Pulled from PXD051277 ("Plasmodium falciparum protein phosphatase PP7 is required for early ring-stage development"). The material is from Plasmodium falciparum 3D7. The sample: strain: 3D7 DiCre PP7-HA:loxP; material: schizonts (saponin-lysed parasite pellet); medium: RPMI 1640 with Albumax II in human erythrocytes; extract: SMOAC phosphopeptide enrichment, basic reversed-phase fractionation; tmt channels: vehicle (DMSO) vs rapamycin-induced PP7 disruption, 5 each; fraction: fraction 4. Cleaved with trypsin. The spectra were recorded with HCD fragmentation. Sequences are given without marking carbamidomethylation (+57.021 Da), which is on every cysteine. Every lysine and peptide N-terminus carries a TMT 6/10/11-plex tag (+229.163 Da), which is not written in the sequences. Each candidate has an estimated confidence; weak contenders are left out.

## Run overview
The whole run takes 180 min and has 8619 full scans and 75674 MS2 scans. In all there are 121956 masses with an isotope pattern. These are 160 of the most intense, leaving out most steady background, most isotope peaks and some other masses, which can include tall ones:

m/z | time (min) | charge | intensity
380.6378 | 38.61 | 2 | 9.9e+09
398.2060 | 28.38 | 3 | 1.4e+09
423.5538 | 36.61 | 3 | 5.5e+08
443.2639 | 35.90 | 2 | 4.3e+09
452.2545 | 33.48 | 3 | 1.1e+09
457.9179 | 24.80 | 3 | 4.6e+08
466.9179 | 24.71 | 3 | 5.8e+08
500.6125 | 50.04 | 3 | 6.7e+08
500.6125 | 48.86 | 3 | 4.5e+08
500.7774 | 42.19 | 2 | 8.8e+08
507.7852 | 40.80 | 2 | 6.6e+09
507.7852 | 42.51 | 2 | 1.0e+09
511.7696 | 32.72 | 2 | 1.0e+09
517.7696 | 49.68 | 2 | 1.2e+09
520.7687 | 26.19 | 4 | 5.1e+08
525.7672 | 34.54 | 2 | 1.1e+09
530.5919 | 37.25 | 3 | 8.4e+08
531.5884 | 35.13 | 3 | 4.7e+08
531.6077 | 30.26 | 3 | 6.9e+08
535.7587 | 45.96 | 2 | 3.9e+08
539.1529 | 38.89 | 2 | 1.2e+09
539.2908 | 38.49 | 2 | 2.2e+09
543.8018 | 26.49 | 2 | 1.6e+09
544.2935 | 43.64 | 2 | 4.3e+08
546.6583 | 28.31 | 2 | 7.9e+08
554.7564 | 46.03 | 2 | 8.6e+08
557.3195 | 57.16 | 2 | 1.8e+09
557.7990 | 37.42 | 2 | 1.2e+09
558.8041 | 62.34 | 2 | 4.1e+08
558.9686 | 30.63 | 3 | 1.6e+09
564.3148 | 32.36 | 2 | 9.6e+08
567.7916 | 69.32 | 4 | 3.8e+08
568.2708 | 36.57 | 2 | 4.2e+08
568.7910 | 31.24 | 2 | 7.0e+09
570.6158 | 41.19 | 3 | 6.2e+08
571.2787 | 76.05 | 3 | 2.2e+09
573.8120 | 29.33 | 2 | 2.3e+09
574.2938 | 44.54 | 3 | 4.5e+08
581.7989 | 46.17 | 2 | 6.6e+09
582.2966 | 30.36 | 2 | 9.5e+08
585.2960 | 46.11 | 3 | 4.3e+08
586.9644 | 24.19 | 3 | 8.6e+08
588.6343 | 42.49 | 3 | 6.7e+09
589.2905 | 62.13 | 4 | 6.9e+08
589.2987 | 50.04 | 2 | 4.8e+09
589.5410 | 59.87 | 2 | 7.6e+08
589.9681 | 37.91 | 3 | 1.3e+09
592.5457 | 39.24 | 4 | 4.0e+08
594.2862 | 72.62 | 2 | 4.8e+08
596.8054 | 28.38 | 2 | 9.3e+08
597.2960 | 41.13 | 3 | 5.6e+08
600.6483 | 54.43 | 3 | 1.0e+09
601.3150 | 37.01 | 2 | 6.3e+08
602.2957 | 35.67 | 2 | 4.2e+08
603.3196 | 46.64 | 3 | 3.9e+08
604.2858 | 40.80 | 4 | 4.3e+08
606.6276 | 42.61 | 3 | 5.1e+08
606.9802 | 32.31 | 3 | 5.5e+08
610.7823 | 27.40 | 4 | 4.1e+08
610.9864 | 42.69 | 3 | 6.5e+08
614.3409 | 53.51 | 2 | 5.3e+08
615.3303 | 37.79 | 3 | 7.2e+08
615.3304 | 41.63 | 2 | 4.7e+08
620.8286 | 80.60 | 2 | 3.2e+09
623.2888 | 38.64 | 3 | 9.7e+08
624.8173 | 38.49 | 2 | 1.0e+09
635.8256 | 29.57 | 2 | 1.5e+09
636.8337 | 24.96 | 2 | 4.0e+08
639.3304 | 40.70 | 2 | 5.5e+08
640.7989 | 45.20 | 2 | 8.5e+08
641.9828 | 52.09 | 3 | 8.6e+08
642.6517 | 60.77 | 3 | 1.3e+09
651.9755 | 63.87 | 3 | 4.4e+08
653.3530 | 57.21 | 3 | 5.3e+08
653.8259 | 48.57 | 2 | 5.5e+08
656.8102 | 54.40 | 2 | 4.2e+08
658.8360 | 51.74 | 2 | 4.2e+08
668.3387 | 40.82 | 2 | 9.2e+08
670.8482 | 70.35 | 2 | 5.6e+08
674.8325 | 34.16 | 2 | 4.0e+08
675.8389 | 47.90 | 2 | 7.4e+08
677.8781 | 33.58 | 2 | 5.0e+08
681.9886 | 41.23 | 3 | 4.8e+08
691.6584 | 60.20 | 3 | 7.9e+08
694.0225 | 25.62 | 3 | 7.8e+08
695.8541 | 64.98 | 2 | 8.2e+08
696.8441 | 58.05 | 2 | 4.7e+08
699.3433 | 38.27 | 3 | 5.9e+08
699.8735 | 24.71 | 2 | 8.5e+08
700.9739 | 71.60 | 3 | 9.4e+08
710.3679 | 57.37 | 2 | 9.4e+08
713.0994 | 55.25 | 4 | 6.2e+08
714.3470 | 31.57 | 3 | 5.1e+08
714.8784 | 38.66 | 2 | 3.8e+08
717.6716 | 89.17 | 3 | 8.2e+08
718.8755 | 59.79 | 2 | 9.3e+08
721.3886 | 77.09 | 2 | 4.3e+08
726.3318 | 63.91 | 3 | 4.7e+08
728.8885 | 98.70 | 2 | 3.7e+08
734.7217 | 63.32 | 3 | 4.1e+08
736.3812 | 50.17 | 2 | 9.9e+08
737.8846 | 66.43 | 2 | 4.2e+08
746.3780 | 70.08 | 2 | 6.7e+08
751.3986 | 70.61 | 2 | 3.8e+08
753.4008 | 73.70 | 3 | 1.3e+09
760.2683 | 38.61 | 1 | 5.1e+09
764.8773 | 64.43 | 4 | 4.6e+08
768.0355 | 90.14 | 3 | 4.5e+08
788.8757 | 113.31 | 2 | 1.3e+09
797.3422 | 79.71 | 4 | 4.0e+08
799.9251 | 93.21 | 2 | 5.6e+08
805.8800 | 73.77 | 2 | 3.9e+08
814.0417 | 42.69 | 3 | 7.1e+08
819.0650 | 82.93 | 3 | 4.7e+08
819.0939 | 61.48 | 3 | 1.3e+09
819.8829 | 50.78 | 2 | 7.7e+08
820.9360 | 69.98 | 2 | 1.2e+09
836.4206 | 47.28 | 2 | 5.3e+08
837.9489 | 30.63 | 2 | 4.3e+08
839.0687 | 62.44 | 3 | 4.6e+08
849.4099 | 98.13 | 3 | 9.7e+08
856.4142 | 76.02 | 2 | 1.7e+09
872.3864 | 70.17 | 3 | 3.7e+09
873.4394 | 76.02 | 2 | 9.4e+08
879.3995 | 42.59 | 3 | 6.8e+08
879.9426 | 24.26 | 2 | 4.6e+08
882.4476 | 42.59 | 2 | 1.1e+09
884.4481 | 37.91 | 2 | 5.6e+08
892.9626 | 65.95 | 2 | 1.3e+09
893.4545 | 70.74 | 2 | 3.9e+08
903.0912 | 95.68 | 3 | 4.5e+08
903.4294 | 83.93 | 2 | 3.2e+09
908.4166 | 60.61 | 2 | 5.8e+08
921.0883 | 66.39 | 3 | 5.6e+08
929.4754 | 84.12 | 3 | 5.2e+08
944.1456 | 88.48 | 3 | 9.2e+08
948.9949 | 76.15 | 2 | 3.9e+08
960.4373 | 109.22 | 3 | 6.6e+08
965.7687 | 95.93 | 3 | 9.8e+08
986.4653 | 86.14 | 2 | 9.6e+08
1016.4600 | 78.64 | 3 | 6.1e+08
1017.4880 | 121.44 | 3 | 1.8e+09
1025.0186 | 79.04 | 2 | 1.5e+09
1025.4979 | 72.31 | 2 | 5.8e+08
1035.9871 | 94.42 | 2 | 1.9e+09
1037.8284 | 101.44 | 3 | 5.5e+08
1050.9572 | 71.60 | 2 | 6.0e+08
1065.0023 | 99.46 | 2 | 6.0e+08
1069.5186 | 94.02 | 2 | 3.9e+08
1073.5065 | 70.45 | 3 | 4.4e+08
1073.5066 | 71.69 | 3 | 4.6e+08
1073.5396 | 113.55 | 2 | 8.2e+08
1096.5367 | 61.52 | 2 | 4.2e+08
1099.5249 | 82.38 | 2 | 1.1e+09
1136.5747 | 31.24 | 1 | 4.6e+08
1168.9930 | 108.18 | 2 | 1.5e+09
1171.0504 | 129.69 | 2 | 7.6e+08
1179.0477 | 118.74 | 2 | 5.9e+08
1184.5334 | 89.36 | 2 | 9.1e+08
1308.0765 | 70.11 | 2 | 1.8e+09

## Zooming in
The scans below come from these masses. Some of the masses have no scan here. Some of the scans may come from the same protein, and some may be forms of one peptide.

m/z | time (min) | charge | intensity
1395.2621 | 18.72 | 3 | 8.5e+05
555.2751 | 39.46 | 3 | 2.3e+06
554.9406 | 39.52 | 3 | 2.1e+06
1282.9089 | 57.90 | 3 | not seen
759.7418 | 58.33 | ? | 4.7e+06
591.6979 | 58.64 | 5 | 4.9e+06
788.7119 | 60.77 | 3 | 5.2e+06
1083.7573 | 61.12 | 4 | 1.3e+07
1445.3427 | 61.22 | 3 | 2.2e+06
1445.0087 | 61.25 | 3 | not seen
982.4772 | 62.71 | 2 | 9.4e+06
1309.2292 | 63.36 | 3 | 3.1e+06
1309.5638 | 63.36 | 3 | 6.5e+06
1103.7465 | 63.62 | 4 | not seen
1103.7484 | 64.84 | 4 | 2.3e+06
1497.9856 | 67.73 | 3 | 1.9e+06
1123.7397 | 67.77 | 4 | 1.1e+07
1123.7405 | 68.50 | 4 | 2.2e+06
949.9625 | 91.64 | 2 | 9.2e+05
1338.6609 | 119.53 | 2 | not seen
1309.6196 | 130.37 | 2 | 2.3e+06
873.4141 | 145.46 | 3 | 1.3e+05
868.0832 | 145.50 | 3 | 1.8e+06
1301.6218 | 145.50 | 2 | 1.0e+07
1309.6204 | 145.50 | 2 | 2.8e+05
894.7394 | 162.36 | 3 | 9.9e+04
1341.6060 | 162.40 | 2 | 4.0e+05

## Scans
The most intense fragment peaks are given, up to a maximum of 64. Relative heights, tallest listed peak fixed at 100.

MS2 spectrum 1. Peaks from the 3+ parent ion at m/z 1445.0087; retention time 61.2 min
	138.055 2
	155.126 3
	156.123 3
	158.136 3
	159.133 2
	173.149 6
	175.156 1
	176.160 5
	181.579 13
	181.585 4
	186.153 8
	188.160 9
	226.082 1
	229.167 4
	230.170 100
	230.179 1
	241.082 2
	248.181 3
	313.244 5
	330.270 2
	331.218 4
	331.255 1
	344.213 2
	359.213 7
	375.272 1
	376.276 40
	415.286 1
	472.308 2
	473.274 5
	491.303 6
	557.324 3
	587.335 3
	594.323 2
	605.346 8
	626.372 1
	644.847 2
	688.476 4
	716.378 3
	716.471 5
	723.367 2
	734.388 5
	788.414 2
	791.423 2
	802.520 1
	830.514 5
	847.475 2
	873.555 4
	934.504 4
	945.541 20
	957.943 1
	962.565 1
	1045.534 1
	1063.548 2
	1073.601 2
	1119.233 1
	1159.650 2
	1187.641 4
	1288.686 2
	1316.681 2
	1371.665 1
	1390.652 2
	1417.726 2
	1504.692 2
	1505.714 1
Fragment ions:
| m/z | ion |
|---|---|
| 376.276 | y1 +K |
| 491.303 | y2 +D |
| 605.346 | y3 +N |
| 734.388 | y4 +E |
| 847.475 | y5 +I |
| 934.504 | y6 +S |
| 1063.548 | y7 +E |
| 359.213 | b1 +E |
| 716.471 | b2 +K |
| 830.514 | b3 +N |
| 945.541 | b4 +D |
| 473.274 | b4^2+ |
| 1073.601 | b5 +Q |
| 1187.641 | b6 +N |
| 594.323 | b6^2+ |
| 1316.681 | b7 +E |
| 723.367 | b8^2+ +E |
| 587.335 | y3-H2O |
| 716.378 | y4-H2O |
| 1045.534 | y7-H2O |
| 1390.652 | y10-H3PO4 |
| 1504.692 | y11-H3PO4 |
| 957.943 | b12-NH3^2+ |
| 331.218 | a1 |
| 688.476 | a2 |
| 802.520 | a3 |
| 1159.650 | a6 |
| 1288.686 | a7 |
| 472.308 | int(KN) |
| 230.170 | intact tag |
ID: EKNDQNEEEQNDEPTNKNS[Phospho]EEESIENDK with an M+1 precursor
How sure: 95%
Protein: Uncharacterized protein (PF3D7_0530000, Q8I3G7)

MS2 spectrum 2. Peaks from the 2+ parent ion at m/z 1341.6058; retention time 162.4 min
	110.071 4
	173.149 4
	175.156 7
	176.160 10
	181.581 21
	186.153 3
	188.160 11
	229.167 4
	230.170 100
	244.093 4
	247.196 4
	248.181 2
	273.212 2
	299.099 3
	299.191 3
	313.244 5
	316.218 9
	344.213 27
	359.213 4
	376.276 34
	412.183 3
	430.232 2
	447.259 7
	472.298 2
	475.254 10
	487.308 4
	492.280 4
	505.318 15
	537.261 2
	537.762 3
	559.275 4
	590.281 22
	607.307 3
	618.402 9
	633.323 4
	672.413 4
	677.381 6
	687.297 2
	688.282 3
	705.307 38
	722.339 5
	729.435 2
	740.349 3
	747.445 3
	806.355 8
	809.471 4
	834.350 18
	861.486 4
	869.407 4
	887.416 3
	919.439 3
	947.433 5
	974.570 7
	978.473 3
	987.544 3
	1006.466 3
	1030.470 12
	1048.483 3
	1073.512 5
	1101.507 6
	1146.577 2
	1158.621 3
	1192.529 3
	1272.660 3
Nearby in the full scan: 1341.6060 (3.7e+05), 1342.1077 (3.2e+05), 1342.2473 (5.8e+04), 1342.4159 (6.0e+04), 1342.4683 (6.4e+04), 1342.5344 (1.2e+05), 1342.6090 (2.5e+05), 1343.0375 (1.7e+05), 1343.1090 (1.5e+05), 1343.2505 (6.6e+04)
Fragment ions:
| m/z | ion |
|---|---|
| 376.276 | y1 +K |
| 505.318 | y2 +E |
| 618.402 | y3 +L |
| 747.445 | y4 +E |
| 861.486 | y5 +N |
| 974.570 | y6 +L |
| 344.213 | b1 +N |
| 475.254 | b2 +M |
| 590.281 | b3 +D |
| 705.307 | b4 +D |
| 834.350 | b5 +E |
| 947.433 | b6 +L |
| 487.308 | y2-H2O |
| 729.435 | y4-H2O |
| 1158.621 | y8-H3PO4 |
| 1272.660 | y9-H3PO4 |
| 687.297 | b4-H2O |
| 688.282 | b4-NH3 |
| 1030.470 | b7-H3PO4 |
| 1101.507 | b8-H3PO4 |
| 316.218 | a1 |
| 447.259 | a2 |
| 806.355 | a5 |
| 919.439 | a6 |
| 244.093 | int(NE) |
| 230.170 | intact tag |
ID: NMDDELT[Phospho]AINS[Phospho]DLNELEK
How sure: 99%
Protein: Uncharacterized protein (PF3D7_1023000, Q8IJH5)

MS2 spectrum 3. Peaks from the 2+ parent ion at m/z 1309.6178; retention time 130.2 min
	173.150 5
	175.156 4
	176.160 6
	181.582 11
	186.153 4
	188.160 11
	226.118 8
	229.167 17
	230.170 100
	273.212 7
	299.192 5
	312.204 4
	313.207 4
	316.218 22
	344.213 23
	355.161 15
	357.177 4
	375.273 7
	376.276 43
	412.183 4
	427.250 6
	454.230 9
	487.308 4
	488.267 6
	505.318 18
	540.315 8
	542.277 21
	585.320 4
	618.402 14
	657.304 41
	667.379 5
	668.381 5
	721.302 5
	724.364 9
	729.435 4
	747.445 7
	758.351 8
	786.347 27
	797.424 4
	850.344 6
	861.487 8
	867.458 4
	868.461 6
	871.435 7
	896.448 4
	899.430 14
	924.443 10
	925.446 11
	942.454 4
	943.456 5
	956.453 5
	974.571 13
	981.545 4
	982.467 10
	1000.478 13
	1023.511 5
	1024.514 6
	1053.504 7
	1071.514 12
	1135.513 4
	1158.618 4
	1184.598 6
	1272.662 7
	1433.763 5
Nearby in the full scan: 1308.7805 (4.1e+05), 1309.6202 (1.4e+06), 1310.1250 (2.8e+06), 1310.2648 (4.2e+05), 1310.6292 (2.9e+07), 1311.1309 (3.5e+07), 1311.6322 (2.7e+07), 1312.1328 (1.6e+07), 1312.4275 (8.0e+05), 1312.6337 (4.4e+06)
Against scan 2, the neutral mass is about 63.98 Da lighter. The peaks in common include scan 2's b1, y1, y2, y3, y4, y5 and y6.
Fragment ions:
| m/z | ion |
|---|---|
| 376.276 | y1 +K |
| 505.318 | y2 +E |
| 618.402 | y3 +L |
| 747.445 | y4 +E |
| 861.487 | y5 +N |
| 974.571 | y6 +L |
| 344.213 | b1 +N |
| 721.302 | b4 +M[Oxidation]DD |
| 850.344 | b5 +E |
| 1135.513 | b8 +LTA |
| 487.308 | y2-H2O |
| 729.435 | y4-H2O |
| 1158.618 | y8-H3PO4 |
| 1272.662 | y9-H3PO4 |
| 427.250 | b2-CH4SO |
| 542.277 | b3-CH4SO |
| 657.304 | b4-CH4SO |
| 786.347 | b5-CH4SO |
| 899.430 | b6-CH4SO |
| 1000.478 | b7-CH4SO |
| 1071.514 | b8-CH4SO |
| 1184.598 | b9-CH4SO |
| 316.218 | a1 |
| 357.177 | int(LNE) |
| 230.170 | intact tag |
ID: NM[Oxidation]DDELTAINS[Phospho]DLNELEK
How sure: 99%
Protein: Uncharacterized protein (PF3D7_1023000, Q8IJH5)

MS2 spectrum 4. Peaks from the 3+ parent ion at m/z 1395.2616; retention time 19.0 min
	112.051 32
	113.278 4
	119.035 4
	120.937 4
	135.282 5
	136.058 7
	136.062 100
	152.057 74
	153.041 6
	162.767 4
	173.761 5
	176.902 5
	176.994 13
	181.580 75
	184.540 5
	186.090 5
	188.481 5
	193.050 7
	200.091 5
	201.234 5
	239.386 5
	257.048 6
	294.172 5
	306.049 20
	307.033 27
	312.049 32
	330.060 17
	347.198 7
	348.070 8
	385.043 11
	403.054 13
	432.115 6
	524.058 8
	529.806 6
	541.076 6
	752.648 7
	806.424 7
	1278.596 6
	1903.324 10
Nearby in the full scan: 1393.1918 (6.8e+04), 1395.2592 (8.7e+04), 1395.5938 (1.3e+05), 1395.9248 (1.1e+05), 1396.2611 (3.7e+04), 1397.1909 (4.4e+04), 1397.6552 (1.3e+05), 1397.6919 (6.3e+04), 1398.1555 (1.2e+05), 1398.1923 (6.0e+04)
Fragment ions: no assignments
ID: unassigned

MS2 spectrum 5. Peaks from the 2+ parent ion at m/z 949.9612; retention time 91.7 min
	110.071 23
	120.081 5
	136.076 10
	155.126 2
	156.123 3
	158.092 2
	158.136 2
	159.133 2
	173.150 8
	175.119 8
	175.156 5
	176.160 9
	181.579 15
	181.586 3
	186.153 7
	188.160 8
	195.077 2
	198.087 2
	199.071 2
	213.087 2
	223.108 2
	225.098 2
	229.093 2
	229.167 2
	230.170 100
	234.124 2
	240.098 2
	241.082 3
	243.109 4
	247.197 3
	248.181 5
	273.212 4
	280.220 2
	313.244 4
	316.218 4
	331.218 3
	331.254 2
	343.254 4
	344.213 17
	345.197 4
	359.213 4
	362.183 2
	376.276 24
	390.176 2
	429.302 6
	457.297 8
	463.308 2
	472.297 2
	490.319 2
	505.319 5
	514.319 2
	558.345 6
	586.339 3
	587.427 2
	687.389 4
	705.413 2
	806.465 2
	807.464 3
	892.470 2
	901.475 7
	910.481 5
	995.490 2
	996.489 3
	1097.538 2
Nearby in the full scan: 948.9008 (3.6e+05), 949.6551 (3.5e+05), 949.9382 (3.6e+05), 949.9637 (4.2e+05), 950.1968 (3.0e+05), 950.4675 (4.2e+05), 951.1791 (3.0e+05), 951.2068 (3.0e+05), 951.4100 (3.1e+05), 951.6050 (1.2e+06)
Fragment ions:
| m/z | ion |
|---|---|
| 376.276 | y1 +K |
| 505.319 | y2 +E |
| 344.213 | b1 +N |
| 457.297 | b2 +L |
| 558.345 | b3 +T |
| 705.413 | b4 +F |
| 806.465 | b5 +T |
| 995.490 | y6-H3PO4 |
| 316.218 | a1 |
| 429.302 | a2 |
| 120.081 | F immonium |
| 136.076 | Y immonium |
| 230.170 | intact tag |
ID: NLTFTYS[Phospho]EEEK
How sure: 70%
Also possible: NLTFTY[Phospho]SEEEK (10%)
Protein: Vacuolar protein sorting-associated protein 51, putative (PF3D7_0103100, Q8I2A9), if the peptide is right

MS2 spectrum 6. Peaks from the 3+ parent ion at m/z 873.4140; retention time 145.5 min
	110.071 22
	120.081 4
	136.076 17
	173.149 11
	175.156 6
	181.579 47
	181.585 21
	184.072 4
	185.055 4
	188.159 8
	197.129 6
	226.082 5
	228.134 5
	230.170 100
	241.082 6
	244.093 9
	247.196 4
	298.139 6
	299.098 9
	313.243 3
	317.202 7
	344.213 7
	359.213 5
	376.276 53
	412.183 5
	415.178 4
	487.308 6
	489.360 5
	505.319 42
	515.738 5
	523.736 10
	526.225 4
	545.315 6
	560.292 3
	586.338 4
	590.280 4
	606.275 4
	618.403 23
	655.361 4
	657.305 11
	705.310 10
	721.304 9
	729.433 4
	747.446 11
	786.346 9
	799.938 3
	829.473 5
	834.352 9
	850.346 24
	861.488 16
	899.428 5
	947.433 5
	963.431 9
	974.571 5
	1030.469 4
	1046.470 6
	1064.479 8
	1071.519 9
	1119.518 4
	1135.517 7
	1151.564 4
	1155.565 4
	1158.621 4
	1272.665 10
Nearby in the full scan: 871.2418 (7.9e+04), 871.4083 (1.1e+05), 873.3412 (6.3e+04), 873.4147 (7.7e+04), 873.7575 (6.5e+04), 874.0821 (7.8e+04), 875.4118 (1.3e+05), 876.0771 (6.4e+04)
Same neutral mass as scan 3, at another charge, but 15 min later. Recurring here: scan 3's b5, b8, y1, y2, y3, y4, y5 and y6.
Fragment ions:
| m/z | ion |
|---|---|
| 376.276 | y1 +K |
| 505.319 | y2 +E |
| 618.403 | y3 +L |
| 747.446 | y4 +E |
| 861.488 | y5 +N |
| 974.571 | y6 +L |
| 344.213 | b1 +N |
| 606.275 | b3 +M[Oxidation]D |
| 721.304 | b4 +D |
| 850.346 | b5 +E |
| 963.431 | b6 +L |
| 1064.479 | b7 +T |
| 1135.517 | b8 +A |
| 487.308 | y2-H2O |
| 729.433 | y4-H2O |
| 1158.621 | y8-H3PO4 |
| 1272.665 | y9-H3PO4 |
| 657.305 | b4-CH4SO |
| 786.346 | b5-CH4SO |
| 899.428 | b6-CH4SO |
| 1046.470 | b7-H2O |
| 1071.519 | b8-CH4SO |
| 230.170 | intact tag |
ID: NM[Oxidation]DDELTAINS[Phospho]DLNELEK
How sure: 99%
Protein: Uncharacterized protein (PF3D7_1023000, Q8IJH5)

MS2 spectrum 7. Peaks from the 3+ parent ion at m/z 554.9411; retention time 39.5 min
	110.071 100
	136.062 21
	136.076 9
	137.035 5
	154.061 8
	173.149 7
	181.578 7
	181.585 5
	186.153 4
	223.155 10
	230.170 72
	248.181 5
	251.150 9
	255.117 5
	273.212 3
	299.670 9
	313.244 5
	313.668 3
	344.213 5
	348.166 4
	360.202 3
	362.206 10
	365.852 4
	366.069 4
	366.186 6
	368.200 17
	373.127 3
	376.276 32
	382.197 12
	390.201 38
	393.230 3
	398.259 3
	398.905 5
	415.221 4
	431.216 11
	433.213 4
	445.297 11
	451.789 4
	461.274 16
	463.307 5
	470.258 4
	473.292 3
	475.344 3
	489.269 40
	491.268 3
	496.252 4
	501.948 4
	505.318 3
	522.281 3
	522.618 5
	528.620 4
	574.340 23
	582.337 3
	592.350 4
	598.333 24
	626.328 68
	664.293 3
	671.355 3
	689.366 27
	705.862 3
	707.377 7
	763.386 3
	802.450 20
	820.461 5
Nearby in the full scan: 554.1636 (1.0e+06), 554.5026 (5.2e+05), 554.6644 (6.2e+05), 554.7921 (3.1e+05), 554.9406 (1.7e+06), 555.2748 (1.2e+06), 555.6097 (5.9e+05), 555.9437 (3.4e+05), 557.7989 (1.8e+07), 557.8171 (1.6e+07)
Fragment ions:
| m/z | ion |
|---|---|
| 376.276 | y1 +K |
| 390.201 | b1 +C |
| 489.269 | b2 +V |
| 626.328 | b3 +H |
| 313.668 | b3^2+ |
| 763.386 | b4 +H |
| 382.197 | b4^2+ |
| 496.252 | b6^2+ +LD |
| 445.297 | y2-H3PO4 |
| 223.155 | y2-H3PO4^2+ |
| 574.340 | y3-H3PO4 |
| 689.366 | y4-H3PO4 |
| 802.450 | y5-H3PO4 |
| 470.258 | y6-H3PO4^2+ |
| 362.206 | a1 |
| 461.274 | a2 |
| 598.333 | a3 |
| 522.281 | precursor-H3PO4^3+ |
| 251.150 | int(HL) |
| 110.071 | H immonium |
| 230.170 | intact tag |
| 522.618 | precursor-H3PO4^3+ iso1 |
ID: CVHHLDES[Phospho]K
How sure: 99%
Protein: Vacuolar protein sorting-associated protein 51, putative (PF3D7_0103100, Q8I2A9)

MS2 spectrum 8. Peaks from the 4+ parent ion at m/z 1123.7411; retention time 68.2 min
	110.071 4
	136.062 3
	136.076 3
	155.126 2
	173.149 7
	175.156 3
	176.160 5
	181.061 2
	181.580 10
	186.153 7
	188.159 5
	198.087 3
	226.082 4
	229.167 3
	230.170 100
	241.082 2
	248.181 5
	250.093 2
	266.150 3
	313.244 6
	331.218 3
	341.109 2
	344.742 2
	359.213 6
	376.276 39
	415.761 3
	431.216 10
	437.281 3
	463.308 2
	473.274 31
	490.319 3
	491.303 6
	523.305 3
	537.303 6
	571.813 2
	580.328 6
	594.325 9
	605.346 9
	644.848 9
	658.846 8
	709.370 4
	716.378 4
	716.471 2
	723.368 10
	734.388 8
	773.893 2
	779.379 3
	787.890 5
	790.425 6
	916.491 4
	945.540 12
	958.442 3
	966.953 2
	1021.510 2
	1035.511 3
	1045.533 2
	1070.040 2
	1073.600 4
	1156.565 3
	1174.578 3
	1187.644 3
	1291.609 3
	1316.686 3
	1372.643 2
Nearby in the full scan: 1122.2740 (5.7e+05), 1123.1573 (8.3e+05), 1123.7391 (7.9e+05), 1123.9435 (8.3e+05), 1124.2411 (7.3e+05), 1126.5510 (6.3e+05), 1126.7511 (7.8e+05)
Fragment ions:
| m/z | ion |
|---|---|
| 376.276 | y1 +K |
| 491.303 | y2 +D |
| 605.346 | y3 +N |
| 734.388 | y4 +E |
| 359.213 | b1 +E |
| 716.471 | b2 +K |
| 415.761 | b3^2+ +N |
| 945.540 | b4 +D |
| 473.274 | b4^2+ |
| 1073.600 | b5 +Q |
| 537.303 | b5^2+ |
| 1187.644 | b6 +N |
| 594.325 | b6^2+ |
| 1316.686 | b7 +E |
| 658.846 | b7^2+ |
| 723.368 | b8^2+ +E |
| 787.890 | b9^2+ +E |
| 716.378 | y4-H2O |
| 916.491 | y6-H3PO4 |
| 1045.533 | y7-H3PO4 |
| 1174.578 | y8-H3PO4 |
| 779.379 | b9-NH3^2+ |
| 331.218 | a1 |
| 230.170 | intact tag |
ID: EKNDQNEEEQNDEPT[Phospho]NKNS[Phospho]EEES[Phospho]IENDK
How sure: 80%
Protein: Uncharacterized protein (PF3D7_0530000, Q8I3G7), if the peptide is right

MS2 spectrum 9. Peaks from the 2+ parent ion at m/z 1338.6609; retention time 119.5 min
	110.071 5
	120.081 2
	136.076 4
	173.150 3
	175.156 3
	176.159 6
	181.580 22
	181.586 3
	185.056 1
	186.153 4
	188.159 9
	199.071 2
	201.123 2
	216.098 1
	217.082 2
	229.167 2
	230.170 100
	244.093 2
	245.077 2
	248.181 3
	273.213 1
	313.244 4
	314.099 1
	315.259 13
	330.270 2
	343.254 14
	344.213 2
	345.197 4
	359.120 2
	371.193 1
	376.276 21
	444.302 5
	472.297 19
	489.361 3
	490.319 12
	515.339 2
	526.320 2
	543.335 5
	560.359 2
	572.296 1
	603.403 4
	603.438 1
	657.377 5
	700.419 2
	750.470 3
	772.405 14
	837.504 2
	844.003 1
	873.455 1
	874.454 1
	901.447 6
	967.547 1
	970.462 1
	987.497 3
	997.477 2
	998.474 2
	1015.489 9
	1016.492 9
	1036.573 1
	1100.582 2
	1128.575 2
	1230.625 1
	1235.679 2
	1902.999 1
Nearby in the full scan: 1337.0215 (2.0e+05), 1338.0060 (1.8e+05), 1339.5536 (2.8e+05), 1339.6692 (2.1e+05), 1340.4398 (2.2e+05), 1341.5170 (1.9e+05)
Fragment ions:
| m/z | ion |
|---|---|
| 376.276 | y1 +K |
| 490.319 | y2 +N |
| 603.403 | y3 +I |
| 750.470 | y4 +F |
| 837.504 | y5 +S |
| 343.254 | b1 +I |
| 472.297 | b2 +E |
| 543.335 | b3 +A |
| 657.377 | b4 +N |
| 772.405 | b5 +D |
| 901.447 | b6 +E |
| 1015.489 | b7 +N |
| 1128.575 | b8 +I |
| 1235.679 | y9-H3PO4 |
| 997.477 | b7-H2O |
| 315.259 | a1 |
| 444.302 | a2 |
| 515.339 | a3 |
| 873.455 | a6 |
| 987.497 | a7 |
| 1100.582 | a8 |
| 359.120 | int(NDE) |
| 120.081 | F immonium |
| 230.170 | intact tag |
| 874.454 | a6 iso1 |
| 1016.492 | b7 iso1 |
ID: IEANDENITNSLS[Phospho]ESFINK
How sure: 50%
Also possible: IEANDENITNS[Phospho]LSESFINK (35%); IEANDENIT[Phospho]NSLSESFINK (10%)
Protein: Uncharacterized protein (PF3D7_1023000, Q8IJH5)

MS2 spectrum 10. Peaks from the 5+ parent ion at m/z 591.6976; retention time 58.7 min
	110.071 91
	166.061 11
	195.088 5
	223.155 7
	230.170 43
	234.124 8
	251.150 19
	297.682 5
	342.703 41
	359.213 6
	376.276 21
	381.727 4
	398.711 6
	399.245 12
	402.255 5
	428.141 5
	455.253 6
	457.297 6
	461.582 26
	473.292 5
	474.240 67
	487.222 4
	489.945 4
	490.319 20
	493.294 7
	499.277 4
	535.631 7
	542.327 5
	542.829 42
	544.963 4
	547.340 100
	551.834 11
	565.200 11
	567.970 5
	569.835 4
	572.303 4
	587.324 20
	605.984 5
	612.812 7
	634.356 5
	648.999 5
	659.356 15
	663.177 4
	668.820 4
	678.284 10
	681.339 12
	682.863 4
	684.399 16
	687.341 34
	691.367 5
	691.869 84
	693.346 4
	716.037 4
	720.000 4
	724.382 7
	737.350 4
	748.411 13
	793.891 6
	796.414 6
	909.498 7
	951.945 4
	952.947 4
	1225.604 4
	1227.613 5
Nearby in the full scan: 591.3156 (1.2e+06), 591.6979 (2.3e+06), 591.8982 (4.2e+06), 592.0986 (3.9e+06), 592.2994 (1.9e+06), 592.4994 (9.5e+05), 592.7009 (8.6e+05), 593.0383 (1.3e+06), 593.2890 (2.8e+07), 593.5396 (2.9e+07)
Fragment ions:
| m/z | ion |
|---|---|
| 376.276 | y1 +K |
| 490.319 | y2 +N |
| 547.340 | y3 +G |
| 684.399 | y4 +H |
| 342.703 | y4^2+ |
| 399.245 | y5^2+ +I |
| 487.222 | y10^3+ |
| 359.213 | b1 +E |
| 474.240 | b2 +D |
| 587.324 | b3 +I |
| 724.382 | b4 +H |
| 569.835 | b6^2+ +GK |
| 634.356 | b7^2+ +E |
| 691.869 | b8^2+ +D |
| 461.582 | b8^3+ |
| 748.411 | b9^2+ +I |
| 499.277 | b9^3+ |
| 544.963 | b10^3+ +H |
| 720.000 | b14^3+ |
| 473.292 | y2-NH3 |
| 612.812 | y9-H3PO4^2+ |
| 681.339 | y10-H3PO4^2+ |
| 682.863 | b8-H2O^2+ |
| 195.088 | int(HG) |
| 223.155 | int(IH-CO) |
| 251.150 | int(IH) |
| 659.356 | int(GKED) |
| 110.071 | H immonium |
| 230.170 | intact tag |
ID: EDIHGKEDIHS[Phospho]NEDIHGNK
How sure: 99%
Protein: Vacuolar protein sorting-associated protein 51, putative (PF3D7_0103100, Q8I2A9)

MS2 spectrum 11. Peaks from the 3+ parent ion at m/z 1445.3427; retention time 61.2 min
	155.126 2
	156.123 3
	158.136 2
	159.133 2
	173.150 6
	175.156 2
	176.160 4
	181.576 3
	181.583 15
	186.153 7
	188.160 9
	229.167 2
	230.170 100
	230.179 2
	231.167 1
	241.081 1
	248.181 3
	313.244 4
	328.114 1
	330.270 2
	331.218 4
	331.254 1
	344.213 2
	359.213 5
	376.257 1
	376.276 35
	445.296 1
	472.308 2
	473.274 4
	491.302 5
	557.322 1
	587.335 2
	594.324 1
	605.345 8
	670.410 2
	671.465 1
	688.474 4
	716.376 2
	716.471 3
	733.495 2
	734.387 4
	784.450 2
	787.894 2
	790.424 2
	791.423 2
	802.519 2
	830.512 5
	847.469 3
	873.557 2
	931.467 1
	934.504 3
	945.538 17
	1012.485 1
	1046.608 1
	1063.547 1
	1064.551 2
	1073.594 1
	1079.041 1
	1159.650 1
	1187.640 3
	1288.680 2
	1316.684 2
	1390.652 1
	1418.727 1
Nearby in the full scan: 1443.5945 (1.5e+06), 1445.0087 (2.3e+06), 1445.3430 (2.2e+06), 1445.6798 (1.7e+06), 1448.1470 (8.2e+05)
Fragment ions:
| m/z | ion |
|---|---|
| 376.276 | y1 +K |
| 491.302 | y2 +D |
| 605.345 | y3 +N |
| 734.387 | y4 +E |
| 847.469 | y5 +I |
| 934.504 | y6 +S |
| 1063.547 | y7 +E |
| 359.213 | b1 +E |
| 716.471 | b2 +K |
| 830.512 | b3 +N |
| 945.538 | b4 +D |
| 473.274 | b4^2+ |
| 1073.594 | b5 +Q |
| 1187.640 | b6 +N |
| 594.324 | b6^2+ |
| 1316.684 | b7 +E |
| 787.894 | b9^2+ +EE |
| 587.335 | y3-H2O |
| 716.376 | y4-H2O |
| 1390.652 | y10-H3PO4 |
| 331.218 | a1 |
| 688.474 | a2 |
| 802.519 | a3 |
| 1159.650 | a6 |
| 670.410 | int(PTNK) |
| 784.450 | int(PTNKN) |
| 230.170 | intact tag |
| 1064.551 | y7 iso1 |
ID: EKNDQNEEEQNDEPTNKNS[Phospho]EEESIENDK with an M+2 precursor
How sure: 90%
Also possible: EKNDQNEEEQNDEPT[Phospho]NKNSEEESIENDK with an M+2 precursor (5%)
Protein: Uncharacterized protein (PF3D7_0530000, Q8I3G7)

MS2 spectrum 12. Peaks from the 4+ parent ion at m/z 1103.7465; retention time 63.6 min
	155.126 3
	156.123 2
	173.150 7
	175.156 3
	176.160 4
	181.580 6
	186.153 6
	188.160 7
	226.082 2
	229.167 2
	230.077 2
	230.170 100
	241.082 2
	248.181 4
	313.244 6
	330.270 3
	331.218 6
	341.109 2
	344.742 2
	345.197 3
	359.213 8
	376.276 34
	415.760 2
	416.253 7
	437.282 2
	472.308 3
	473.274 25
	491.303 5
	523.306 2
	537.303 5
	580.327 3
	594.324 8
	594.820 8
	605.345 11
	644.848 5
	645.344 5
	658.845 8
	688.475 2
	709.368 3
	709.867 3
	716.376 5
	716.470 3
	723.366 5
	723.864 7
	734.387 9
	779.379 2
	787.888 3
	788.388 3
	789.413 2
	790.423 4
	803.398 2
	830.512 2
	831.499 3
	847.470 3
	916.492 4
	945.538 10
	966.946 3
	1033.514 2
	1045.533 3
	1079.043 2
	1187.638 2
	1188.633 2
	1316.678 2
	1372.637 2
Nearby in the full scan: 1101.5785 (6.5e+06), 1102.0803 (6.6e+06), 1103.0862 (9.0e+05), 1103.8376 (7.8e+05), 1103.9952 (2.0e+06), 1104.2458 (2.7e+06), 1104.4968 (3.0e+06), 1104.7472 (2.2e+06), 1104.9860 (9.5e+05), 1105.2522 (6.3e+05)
Fragment ions:
| m/z | ion |
|---|---|
| 376.276 | y1 +K |
| 491.303 | y2 +D |
| 605.345 | y3 +N |
| 734.387 | y4 +E |
| 847.470 | y5 +I |
| 359.213 | b1 +E |
| 716.470 | b2 +K |
| 830.512 | b3 +N |
| 415.760 | b3^2+ |
| 945.538 | b4 +D |
| 473.274 | b4^2+ |
| 537.303 | b5^2+ +Q |
| 1187.638 | b6 +N |
| 594.324 | b6^2+ |
| 1316.678 | b7 +E |
| 658.845 | b7^2+ |
| 723.366 | b8^2+ +E |
| 787.888 | b9^2+ +E |
| 716.376 | y4-H2O |
| 916.492 | y6-H3PO4 |
| 1045.533 | y7-H3PO4 |
| 779.379 | b9-NH3^2+ |
| 331.218 | a1 |
| 688.475 | a2 |
| 230.077 | int(ND) |
| 472.308 | int(KN) |
| 230.170 | intact tag |
| 723.864 | b8^2+ iso1 |
| 788.388 | b9^2+ iso1 |
| 1188.633 | b6 iso1 |
ID: EKNDQNEEEQNDEPTNKNS[Phospho]EEES[Phospho]IENDK
How sure: 65%
Also possible: EKNDQNEEEQNDEPT[Phospho]NKNSEEES[Phospho]IENDK (30%)
Protein: Uncharacterized protein (PF3D7_0530000, Q8I3G7)

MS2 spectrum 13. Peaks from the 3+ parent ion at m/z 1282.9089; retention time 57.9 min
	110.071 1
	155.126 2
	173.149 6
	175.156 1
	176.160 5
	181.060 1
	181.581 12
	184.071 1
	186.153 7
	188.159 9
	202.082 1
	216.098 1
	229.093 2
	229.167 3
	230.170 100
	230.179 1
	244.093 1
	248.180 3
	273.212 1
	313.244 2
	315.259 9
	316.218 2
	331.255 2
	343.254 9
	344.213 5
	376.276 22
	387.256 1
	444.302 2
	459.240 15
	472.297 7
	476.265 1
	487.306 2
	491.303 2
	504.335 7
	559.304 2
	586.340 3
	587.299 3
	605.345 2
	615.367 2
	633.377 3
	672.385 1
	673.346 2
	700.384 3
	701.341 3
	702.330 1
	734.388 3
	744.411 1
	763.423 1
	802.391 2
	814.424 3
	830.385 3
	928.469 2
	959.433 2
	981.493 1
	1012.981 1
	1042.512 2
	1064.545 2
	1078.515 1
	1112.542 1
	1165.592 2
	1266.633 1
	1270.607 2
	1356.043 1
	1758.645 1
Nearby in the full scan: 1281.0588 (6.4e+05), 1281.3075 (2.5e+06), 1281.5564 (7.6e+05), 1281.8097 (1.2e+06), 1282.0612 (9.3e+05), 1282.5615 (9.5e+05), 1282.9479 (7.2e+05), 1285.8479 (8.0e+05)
Fragment ions:
| m/z | ion |
|---|---|
| 376.276 | y1 +K |
| 491.303 | y2 +D |
| 605.345 | y3 +N |
| 734.388 | y4 +E |
| 344.213 | b1 +N |
| 459.240 | b2 +D |
| 587.299 | b3 +Q |
| 701.341 | b4 +N |
| 830.385 | b5 +E |
| 959.433 | b6 +E |
| 316.218 | a1 |
| 559.304 | a3 |
| 673.346 | a4 |
| 802.391 | a5 |
| 230.170 | intact tag |
ID: NDQNEEEQNDEPTNKNSEEES[Phospho]IENDK with an M+1 precursor
How sure: 50%
Also possible: NDQNEEEQNDEPTNKNS[Phospho]EEESIENDK with an M+1 precursor (30%); NDQNEEEQNDEPT[Phospho]NKNSEEESIENDK with an M+1 precursor (10%)
Protein: Uncharacterized protein (PF3D7_0530000, Q8I3G7)

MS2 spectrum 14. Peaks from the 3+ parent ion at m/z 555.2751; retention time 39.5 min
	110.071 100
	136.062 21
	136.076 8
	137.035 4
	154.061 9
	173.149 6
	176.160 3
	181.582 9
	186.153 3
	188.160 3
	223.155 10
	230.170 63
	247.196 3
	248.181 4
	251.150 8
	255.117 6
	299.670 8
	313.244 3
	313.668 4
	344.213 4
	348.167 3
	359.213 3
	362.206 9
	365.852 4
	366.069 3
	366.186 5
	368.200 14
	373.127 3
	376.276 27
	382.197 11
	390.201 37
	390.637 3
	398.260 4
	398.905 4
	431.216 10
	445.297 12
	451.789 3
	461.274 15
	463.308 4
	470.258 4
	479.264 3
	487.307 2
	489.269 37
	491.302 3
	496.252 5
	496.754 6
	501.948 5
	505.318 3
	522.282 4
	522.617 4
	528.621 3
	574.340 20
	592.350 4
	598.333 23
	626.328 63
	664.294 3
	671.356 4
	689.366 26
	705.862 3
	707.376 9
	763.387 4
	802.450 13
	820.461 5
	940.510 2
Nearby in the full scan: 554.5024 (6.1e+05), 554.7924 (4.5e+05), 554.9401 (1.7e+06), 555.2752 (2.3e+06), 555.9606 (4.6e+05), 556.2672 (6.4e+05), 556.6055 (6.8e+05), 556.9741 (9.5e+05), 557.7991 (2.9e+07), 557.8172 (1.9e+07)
Fragment ions:
| m/z | ion |
|---|---|
| 376.276 | y1 +K |
| 390.201 | b1 +C |
| 489.269 | b2 +V |
| 626.328 | b3 +H |
| 313.668 | b3^2+ |
| 763.387 | b4 +H |
| 382.197 | b4^2+ |
| 496.252 | b6^2+ +LD |
| 445.297 | y2-H3PO4 |
| 223.155 | y2-H3PO4^2+ |
| 574.340 | y3-H3PO4 |
| 689.366 | y4-H3PO4 |
| 802.450 | y5-H3PO4 |
| 470.258 | y6-H3PO4^2+ |
| 362.206 | a1 |
| 461.274 | a2 |
| 598.333 | a3 |
| 522.282 | precursor-H3PO4^3+ |
| 251.150 | int(HL) |
| 110.071 | H immonium |
| 230.170 | intact tag |
| 496.754 | b6^2+ iso1 |
| 522.617 | precursor-H3PO4^3+ iso1 |
ID: CVHHLDES[Phospho]K with an M+1 precursor
How sure: 99%
Protein: Vacuolar protein sorting-associated protein 51, putative (PF3D7_0103100, Q8I2A9)

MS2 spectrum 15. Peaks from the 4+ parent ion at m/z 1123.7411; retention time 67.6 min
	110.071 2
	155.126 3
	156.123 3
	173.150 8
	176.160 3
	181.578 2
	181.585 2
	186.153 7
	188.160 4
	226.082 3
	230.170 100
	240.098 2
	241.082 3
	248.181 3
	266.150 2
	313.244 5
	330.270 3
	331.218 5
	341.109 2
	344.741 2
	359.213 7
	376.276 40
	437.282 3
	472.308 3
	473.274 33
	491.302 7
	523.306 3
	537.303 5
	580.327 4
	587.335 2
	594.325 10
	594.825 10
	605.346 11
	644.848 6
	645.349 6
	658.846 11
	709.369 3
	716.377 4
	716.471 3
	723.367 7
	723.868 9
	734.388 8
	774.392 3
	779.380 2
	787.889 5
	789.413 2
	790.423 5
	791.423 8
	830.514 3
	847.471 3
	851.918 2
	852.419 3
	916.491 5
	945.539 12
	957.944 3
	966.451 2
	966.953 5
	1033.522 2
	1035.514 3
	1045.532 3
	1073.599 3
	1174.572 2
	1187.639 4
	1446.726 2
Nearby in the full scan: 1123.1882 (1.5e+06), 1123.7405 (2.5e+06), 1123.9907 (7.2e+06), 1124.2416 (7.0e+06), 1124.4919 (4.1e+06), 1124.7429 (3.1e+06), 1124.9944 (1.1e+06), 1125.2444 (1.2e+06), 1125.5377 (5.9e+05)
Fragment ions:
| m/z | ion |
|---|---|
| 376.276 | y1 +K |
| 491.302 | y2 +D |
| 605.346 | y3 +N |
| 734.388 | y4 +E |
| 847.471 | y5 +I |
| 359.213 | b1 +E |
| 716.471 | b2 +K |
| 830.514 | b3 +N |
| 945.539 | b4 +D |
| 473.274 | b4^2+ |
| 1073.599 | b5 +Q |
| 537.303 | b5^2+ |
| 1187.639 | b6 +N |
| 594.325 | b6^2+ |
| 658.846 | b7^2+ +E |
| 723.367 | b8^2+ +E |
| 787.889 | b9^2+ +E |
| 851.918 | b10^2+ +Q |
| 966.451 | b12^2+ +ND |
| 587.335 | y3-H2O |
| 716.377 | y4-H2O |
| 916.491 | y6-H3PO4 |
| 1045.532 | y7-H3PO4 |
| 1174.572 | y8-H3PO4 |
| 779.380 | b9-NH3^2+ |
| 957.944 | b12-NH3^2+ |
| 331.218 | a1 |
| 472.308 | int(KN) |
| 230.170 | intact tag |
| 594.825 | b6^2+ iso1 |
| 723.868 | b8^2+ iso1 |
| 852.419 | b10^2+ iso1 |
| 966.953 | b12^2+ iso1 |
ID: EKNDQNEEEQNDEPT[Phospho]NKNS[Phospho]EEES[Phospho]IENDK
How sure: 90%
Protein: Uncharacterized protein (PF3D7_0530000, Q8I3G7)

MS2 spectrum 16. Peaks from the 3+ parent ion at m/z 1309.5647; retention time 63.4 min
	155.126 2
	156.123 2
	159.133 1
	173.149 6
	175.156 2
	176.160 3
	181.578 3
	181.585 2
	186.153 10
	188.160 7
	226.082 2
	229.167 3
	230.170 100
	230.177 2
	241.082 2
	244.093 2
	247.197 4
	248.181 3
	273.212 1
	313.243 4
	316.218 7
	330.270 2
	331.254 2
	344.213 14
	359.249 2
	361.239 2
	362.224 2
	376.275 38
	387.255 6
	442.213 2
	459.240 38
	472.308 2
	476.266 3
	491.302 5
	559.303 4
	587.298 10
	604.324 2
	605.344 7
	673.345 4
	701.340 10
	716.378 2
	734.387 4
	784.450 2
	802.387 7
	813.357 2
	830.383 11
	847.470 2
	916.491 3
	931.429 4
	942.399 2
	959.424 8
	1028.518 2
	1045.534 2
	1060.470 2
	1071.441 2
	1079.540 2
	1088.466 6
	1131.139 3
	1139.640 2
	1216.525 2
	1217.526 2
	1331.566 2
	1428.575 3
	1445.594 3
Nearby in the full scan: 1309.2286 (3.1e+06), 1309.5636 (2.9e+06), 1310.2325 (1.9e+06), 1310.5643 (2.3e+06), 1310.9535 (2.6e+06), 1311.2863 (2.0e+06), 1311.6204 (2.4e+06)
Fragment ions:
| m/z | ion |
|---|---|
| 376.275 | y1 +K |
| 491.302 | y2 +D |
| 605.344 | y3 +N |
| 734.387 | y4 +E |
| 847.470 | y5 +I |
| 344.213 | b1 +N |
| 459.240 | b2 +D |
| 587.298 | b3 +Q |
| 701.340 | b4 +N |
| 830.383 | b5 +E |
| 959.424 | b6 +E |
| 1088.466 | b7 +E |
| 1216.525 | b8 +Q |
| 1445.594 | b10 +ND |
| 359.249 | y1-NH3 |
| 716.378 | y4-H2O |
| 916.491 | y6-H3PO4 |
| 1045.534 | y7-H3PO4 |
| 442.213 | b2-NH3 |
| 813.357 | b5-NH3 |
| 942.399 | b6-NH3 |
| 1071.441 | b7-NH3 |
| 1428.575 | b10-NH3 |
| 316.218 | a1 |
| 559.303 | a3 |
| 673.345 | a4 |
| 802.387 | a5 |
| 931.429 | a6 |
| 1060.470 | a7 |
| 244.093 | int(DQ) |
| 472.308 | int(NK) |
| 784.450 | int(PTNKN) |
| 230.170 | intact tag |
| 1217.526 | b8 iso1 |
ID: NDQNEEEQNDEPTNKNS[Phospho]EEES[Phospho]IENDK with an M+1 precursor
How sure: 65%
Also possible: NDQNEEEQNDEPT[Phospho]NKNSEEES[Phospho]IENDK with an M+1 precursor (30%)
Protein: Uncharacterized protein (PF3D7_0530000, Q8I3G7)

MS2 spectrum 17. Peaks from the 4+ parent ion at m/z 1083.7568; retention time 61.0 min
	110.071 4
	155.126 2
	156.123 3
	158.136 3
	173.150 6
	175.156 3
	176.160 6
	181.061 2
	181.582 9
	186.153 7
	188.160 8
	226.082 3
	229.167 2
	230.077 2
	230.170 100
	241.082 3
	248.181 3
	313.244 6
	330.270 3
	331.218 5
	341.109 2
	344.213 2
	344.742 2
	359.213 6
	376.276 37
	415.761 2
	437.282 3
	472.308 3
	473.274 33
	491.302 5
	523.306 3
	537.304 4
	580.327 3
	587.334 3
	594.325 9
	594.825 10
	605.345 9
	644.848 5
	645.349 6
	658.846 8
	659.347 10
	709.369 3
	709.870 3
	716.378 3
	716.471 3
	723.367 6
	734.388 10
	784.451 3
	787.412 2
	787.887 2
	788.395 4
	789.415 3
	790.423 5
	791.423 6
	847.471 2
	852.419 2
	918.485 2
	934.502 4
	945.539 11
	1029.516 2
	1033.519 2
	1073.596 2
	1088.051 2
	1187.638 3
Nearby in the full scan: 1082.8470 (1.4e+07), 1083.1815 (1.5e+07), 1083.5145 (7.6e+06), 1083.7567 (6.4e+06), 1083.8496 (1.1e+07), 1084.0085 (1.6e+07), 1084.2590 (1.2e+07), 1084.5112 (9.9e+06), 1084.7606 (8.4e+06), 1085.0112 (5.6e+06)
Compared with scan 15, this peptide measures about 159.94 Da lighter. The peaks in common include that scan's b7^2+, b8^2+, b9^2+, y1, y2, y3, y4 and y5.
Fragment ions:
| m/z | ion |
|---|---|
| 376.276 | y1 +K |
| 491.302 | y2 +D |
| 605.345 | y3 +N |
| 734.388 | y4 +E |
| 847.471 | y5 +I |
| 934.502 | y6 +S |
| 359.213 | b1 +E |
| 716.471 | b2 +K |
| 415.761 | b3^2+ +N |
| 945.539 | b4 +D |
| 473.274 | b4^2+ |
| 1073.596 | b5 +Q |
| 537.304 | b5^2+ |
| 1187.638 | b6 +N |
| 594.325 | b6^2+ |
| 658.846 | b7^2+ +E |
| 723.367 | b8^2+ +E |
| 787.887 | b9^2+ +E |
| 587.334 | y3-H2O |
| 716.378 | y4-H2O |
| 331.218 | a1 |
| 784.451 | int(PTNKN) |
| 230.170 | intact tag |
| 594.825 | b6^2+ iso1 |
| 659.347 | b7^2+ iso1 |
| 788.395 | b9^2+ iso1 |
ID: EKNDQNEEEQNDEPTNKNS[Phospho]EEESIENDK
How sure: 65%
Also possible: EKNDQNEEEQNDEPT[Phospho]NKNSEEESIENDK (30%)
Protein: Uncharacterized protein (PF3D7_0530000, Q8I3G7)

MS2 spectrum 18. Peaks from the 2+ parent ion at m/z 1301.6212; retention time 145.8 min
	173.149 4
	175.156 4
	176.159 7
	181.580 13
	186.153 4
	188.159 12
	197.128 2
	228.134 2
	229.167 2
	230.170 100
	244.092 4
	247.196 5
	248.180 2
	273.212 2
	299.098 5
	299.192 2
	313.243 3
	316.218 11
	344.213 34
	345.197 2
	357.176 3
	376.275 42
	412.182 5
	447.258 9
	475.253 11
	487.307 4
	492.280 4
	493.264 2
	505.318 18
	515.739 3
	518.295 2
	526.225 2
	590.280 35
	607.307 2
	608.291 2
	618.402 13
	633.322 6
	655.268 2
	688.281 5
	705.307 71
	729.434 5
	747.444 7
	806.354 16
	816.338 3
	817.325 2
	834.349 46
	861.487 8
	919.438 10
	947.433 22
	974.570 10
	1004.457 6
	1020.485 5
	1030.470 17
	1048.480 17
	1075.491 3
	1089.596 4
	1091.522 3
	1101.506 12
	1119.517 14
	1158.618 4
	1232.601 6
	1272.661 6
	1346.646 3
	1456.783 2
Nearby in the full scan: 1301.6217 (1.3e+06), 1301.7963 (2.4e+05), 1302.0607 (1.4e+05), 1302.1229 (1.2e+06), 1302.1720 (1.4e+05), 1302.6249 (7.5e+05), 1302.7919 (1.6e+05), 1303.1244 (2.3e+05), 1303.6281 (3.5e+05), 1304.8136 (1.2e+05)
Compared with scan 2, this peptide measures about 79.97 Da lighter. Recurring here: that scan's b5, b6, y1, y2, y3, y4, y5 and y6.
Fragment ions:
| m/z | ion |
|---|---|
| 376.275 | y1 +K |
| 505.318 | y2 +E |
| 618.402 | y3 +L |
| 747.444 | y4 +E |
| 861.487 | y5 +N |
| 974.570 | y6 +L |
| 1089.596 | y7 +D |
| 344.213 | b1 +N |
| 475.253 | b2 +M |
| 590.280 | b3 +D |
| 705.307 | b4 +D |
| 834.349 | b5 +E |
| 947.433 | b6 +L |
| 1048.480 | b7 +T |
| 1119.517 | b8 +A |
| 1232.601 | b9 +I |
| 1346.646 | b10 +N |
| 487.307 | y2-H2O |
| 729.434 | y4-H2O |
| 1158.618 | y8-H3PO4 |
| 1272.661 | y9-H3PO4 |
| 1456.783 | y11-H3PO4 |
| 688.281 | b4-NH3 |
| 816.338 | b5-H2O |
| 817.325 | b5-NH3 |
| 1030.470 | b7-H2O |
| 1101.506 | b8-H2O |
| 316.218 | a1 |
| 447.258 | a2 |
| 806.354 | a5 |
| 919.438 | a6 |
| 1020.485 | a7 |
| 1091.522 | a8 |
| 228.134 | int(IN) |
| 244.092 | int(NE) |
| 357.176 | int(LNE) |
| 230.170 | intact tag |
ID: NMDDELTAINS[Phospho]DLNELEK
How sure: 99%
Protein: Uncharacterized protein (PF3D7_1023000, Q8IJH5)

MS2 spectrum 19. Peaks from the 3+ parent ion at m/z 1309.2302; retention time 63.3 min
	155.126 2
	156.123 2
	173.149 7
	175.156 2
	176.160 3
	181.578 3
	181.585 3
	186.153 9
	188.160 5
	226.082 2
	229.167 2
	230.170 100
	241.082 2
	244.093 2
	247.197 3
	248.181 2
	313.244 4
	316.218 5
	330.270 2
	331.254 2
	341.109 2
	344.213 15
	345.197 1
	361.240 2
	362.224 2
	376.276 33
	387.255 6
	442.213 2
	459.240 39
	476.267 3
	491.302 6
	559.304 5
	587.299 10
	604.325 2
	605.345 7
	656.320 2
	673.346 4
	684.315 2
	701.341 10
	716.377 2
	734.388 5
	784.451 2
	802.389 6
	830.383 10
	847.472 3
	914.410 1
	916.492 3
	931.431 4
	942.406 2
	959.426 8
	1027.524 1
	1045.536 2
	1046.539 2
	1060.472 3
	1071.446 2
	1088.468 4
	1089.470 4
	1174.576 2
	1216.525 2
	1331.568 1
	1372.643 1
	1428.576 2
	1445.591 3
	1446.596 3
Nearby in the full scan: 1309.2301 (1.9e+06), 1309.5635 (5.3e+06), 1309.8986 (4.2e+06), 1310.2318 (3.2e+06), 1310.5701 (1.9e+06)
Compared with scan 15, this peptide measures about 566.27 Da lighter. Shared peaks include scan 15's y1, y2, y3, y4 and y5.
Fragment ions:
| m/z | ion |
|---|---|
| 376.276 | y1 +K |
| 491.302 | y2 +D |
| 605.345 | y3 +N |
| 734.388 | y4 +E |
| 847.472 | y5 +I |
| 344.213 | b1 +N |
| 459.240 | b2 +D |
| 587.299 | b3 +Q |
| 701.341 | b4 +N |
| 830.383 | b5 +E |
| 959.426 | b6 +E |
| 1088.468 | b7 +E |
| 1216.525 | b8 +Q |
| 1445.591 | b10 +ND |
| 716.377 | y4-H2O |
| 916.492 | y6-H3PO4 |
| 1045.536 | y7-H3PO4 |
| 1174.576 | y8-H3PO4 |
| 442.213 | b2-NH3 |
| 684.315 | b4-NH3 |
| 942.406 | b6-NH3 |
| 1071.446 | b7-NH3 |
| 1428.576 | b10-NH3 |
| 316.218 | a1 |
| 559.304 | a3 |
| 673.346 | a4 |
| 802.389 | a5 |
| 931.431 | a6 |
| 1060.472 | a7 |
| 244.093 | int(DQ) |
| 784.451 | int(PTNKN) |
| 230.170 | intact tag |
| 1046.539 | y7-H3PO4 iso1 |
| 1089.470 | b7 iso1 |
| 1446.596 | b10 iso1 |
ID: NDQNEEEQNDEPTNKNS[Phospho]EEES[Phospho]IENDK
How sure: 65%
Also possible: NDQNEEEQNDEPT[Phospho]NKNSEEES[Phospho]IENDK (30%)
Protein: Uncharacterized protein (PF3D7_0530000, Q8I3G7)

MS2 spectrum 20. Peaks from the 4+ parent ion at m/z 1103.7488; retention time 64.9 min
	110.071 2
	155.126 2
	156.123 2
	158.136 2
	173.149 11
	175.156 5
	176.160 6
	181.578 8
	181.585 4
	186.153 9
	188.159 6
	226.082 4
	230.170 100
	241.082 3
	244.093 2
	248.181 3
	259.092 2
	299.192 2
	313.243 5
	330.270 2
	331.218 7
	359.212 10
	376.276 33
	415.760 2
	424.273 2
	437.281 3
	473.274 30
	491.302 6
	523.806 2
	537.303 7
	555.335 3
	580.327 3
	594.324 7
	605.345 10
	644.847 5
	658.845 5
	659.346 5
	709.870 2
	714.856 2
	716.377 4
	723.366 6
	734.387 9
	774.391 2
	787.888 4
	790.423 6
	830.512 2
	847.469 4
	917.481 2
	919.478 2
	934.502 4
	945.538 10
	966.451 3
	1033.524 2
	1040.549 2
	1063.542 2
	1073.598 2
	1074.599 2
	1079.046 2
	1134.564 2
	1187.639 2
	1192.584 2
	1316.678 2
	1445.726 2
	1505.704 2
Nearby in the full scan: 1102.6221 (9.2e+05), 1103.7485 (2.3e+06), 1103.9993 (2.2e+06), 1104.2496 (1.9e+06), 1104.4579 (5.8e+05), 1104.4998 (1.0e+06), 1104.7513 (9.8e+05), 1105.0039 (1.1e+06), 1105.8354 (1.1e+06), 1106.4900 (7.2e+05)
Compared with scan 15, the neutral mass is about 79.97 Da lighter. Recurring here: that scan's b8^2+, b9^2+, b12^2+, y1, y2, y3, y4 and y5.
Fragment ions:
| m/z | ion |
|---|---|
| 376.276 | y1 +K |
| 491.302 | y2 +D |
| 605.345 | y3 +N |
| 734.387 | y4 +E |
| 847.469 | y5 +I |
| 934.502 | y6 +S |
| 1063.542 | y7 +E |
| 1192.584 | y8 +E |
| 359.212 | b1 +E |
| 830.512 | b3 +KN |
| 415.760 | b3^2+ |
| 945.538 | b4 +D |
| 473.274 | b4^2+ |
| 1073.598 | b5 +Q |
| 537.303 | b5^2+ |
| 1187.639 | b6 +N |
| 594.324 | b6^2+ |
| 1316.678 | b7 +E |
| 658.845 | b7^2+ |
| 1445.726 | b8 +E |
| 723.366 | b8^2+ |
| 787.888 | b9^2+ +E |
| 966.451 | b12^2+ +QND |
| 716.377 | y4-H2O |
| 917.481 | y6-NH3 |
| 714.856 | b8-NH3^2+ |
| 331.218 | a1 |
| 241.082 | int(EE-H2O) |
| 244.093 | int(DQ) |
| 259.092 | int(EE) |
| 230.170 | intact tag |
| 659.346 | b7^2+ iso1 |
| 1074.599 | b5 iso1 |
ID: EKNDQNEEEQNDEPT[Phospho]NKNS[Phospho]EEESIENDK
How sure: 99%
Protein: Uncharacterized protein (PF3D7_0530000, Q8I3G7)

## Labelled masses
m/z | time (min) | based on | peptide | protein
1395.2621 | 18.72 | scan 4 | unknown | -
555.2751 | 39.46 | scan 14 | CVHHLDES[Phospho]K with an M+1 precursor | Vacuolar protein sorting-associated protein 51, putative (Q8I2A9)
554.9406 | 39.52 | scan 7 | CVHHLDES[Phospho]K | Vacuolar protein sorting-associated protein 51, putative (Q8I2A9)
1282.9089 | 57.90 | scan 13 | NDQNEEEQNDEPTNKNSEEES[Phospho]IENDK with an M+1 precursor (site uncertain) | Uncharacterized protein (Q8I3G7)
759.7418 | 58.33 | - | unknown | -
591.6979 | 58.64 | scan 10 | EDIHGKEDIHS[Phospho]NEDIHGNK | Vacuolar protein sorting-associated protein 51, putative (Q8I2A9)
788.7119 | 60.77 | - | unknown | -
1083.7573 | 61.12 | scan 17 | EKNDQNEEEQNDEPTNKNS[Phospho]EEESIENDK (site uncertain) | Uncharacterized protein (Q8I3G7)
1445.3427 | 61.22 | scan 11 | EKNDQNEEEQNDEPTNKNS[Phospho]EEESIENDK with an M+2 precursor (site uncertain) | Uncharacterized protein (Q8I3G7)
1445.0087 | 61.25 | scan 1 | EKNDQNEEEQNDEPTNKNS[Phospho]EEESIENDK with an M+1 precursor | Uncharacterized protein (Q8I3G7)
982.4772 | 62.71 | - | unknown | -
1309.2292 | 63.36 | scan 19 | NDQNEEEQNDEPTNKNS[Phospho]EEES[Phospho]IENDK (site uncertain) | Uncharacterized protein (Q8I3G7)
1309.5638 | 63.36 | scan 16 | NDQNEEEQNDEPTNKNS[Phospho]EEES[Phospho]IENDK with an M+1 precursor (site uncertain) | Uncharacterized protein (Q8I3G7)
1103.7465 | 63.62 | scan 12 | EKNDQNEEEQNDEPTNKNS[Phospho]EEES[Phospho]IENDK (site uncertain) | Uncharacterized protein (Q8I3G7)
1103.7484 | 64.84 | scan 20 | EKNDQNEEEQNDEPT[Phospho]NKNS[Phospho]EEESIENDK | Uncharacterized protein (Q8I3G7)
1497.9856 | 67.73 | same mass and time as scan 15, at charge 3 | EKNDQNEEEQNDEPT[Phospho]NKNS[Phospho]EEES[Phospho]IENDK | Uncharacterized protein (Q8I3G7)
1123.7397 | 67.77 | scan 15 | EKNDQNEEEQNDEPT[Phospho]NKNS[Phospho]EEES[Phospho]IENDK | Uncharacterized protein (Q8I3G7)
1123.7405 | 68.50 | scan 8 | EKNDQNEEEQNDEPT[Phospho]NKNS[Phospho]EEES[Phospho]IENDK (uncertain) | Uncharacterized protein (Q8I3G7), if the peptide is right
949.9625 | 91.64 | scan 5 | NLTFTYS[Phospho]EEEK (uncertain) | Vacuolar protein sorting-associated protein 51, putative (Q8I2A9), if the peptide is right
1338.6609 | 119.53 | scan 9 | IEANDENITNSLS[Phospho]ESFINK (site uncertain) | Uncharacterized protein (Q8IJH5)
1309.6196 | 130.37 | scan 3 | NM[Oxidation]DDELTAINS[Phospho]DLNELEK | Uncharacterized protein (Q8IJH5)
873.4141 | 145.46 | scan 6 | NM[Oxidation]DDELTAINS[Phospho]DLNELEK | Uncharacterized protein (Q8IJH5)
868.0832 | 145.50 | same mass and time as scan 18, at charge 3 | NMDDELTAINS[Phospho]DLNELEK | Uncharacterized protein (Q8IJH5)
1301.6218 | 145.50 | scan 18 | NMDDELTAINS[Phospho]DLNELEK | Uncharacterized protein (Q8IJH5)
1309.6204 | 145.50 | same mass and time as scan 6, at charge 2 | NM[Oxidation]DDELTAINS[Phospho]DLNELEK | Uncharacterized protein (Q8IJH5)
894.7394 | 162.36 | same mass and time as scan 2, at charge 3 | NMDDELT[Phospho]AINS[Phospho]DLNELEK | Uncharacterized protein (Q8IJH5)
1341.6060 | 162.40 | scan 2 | NMDDELT[Phospho]AINS[Phospho]DLNELEK | Uncharacterized protein (Q8IJH5)

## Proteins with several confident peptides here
- Scans 1, 11, 12, 13, 15, 16, 17, 19 and 20: 2 peptides of Uncharacterized protein (PF3D7_0530000, Q8I3G7). These scans cover residues 70-97 of its 97 residues. Scan 8 may belong here too.
- Scans 2, 3, 6, 9 and 18: 2 peptides of Uncharacterized protein (PF3D7_1023000, Q8IJH5). These scans cover residues 173-190 and 207-225 of its 413 residues.
- Scans 7, 10 and 14: 2 peptides of Vacuolar protein sorting-associated protein 51, putative (PF3D7_0103100, Q8I2A9). These scans cover residues 331-339 and 851-869 of its 1634 residues. Scan 5 may belong here too.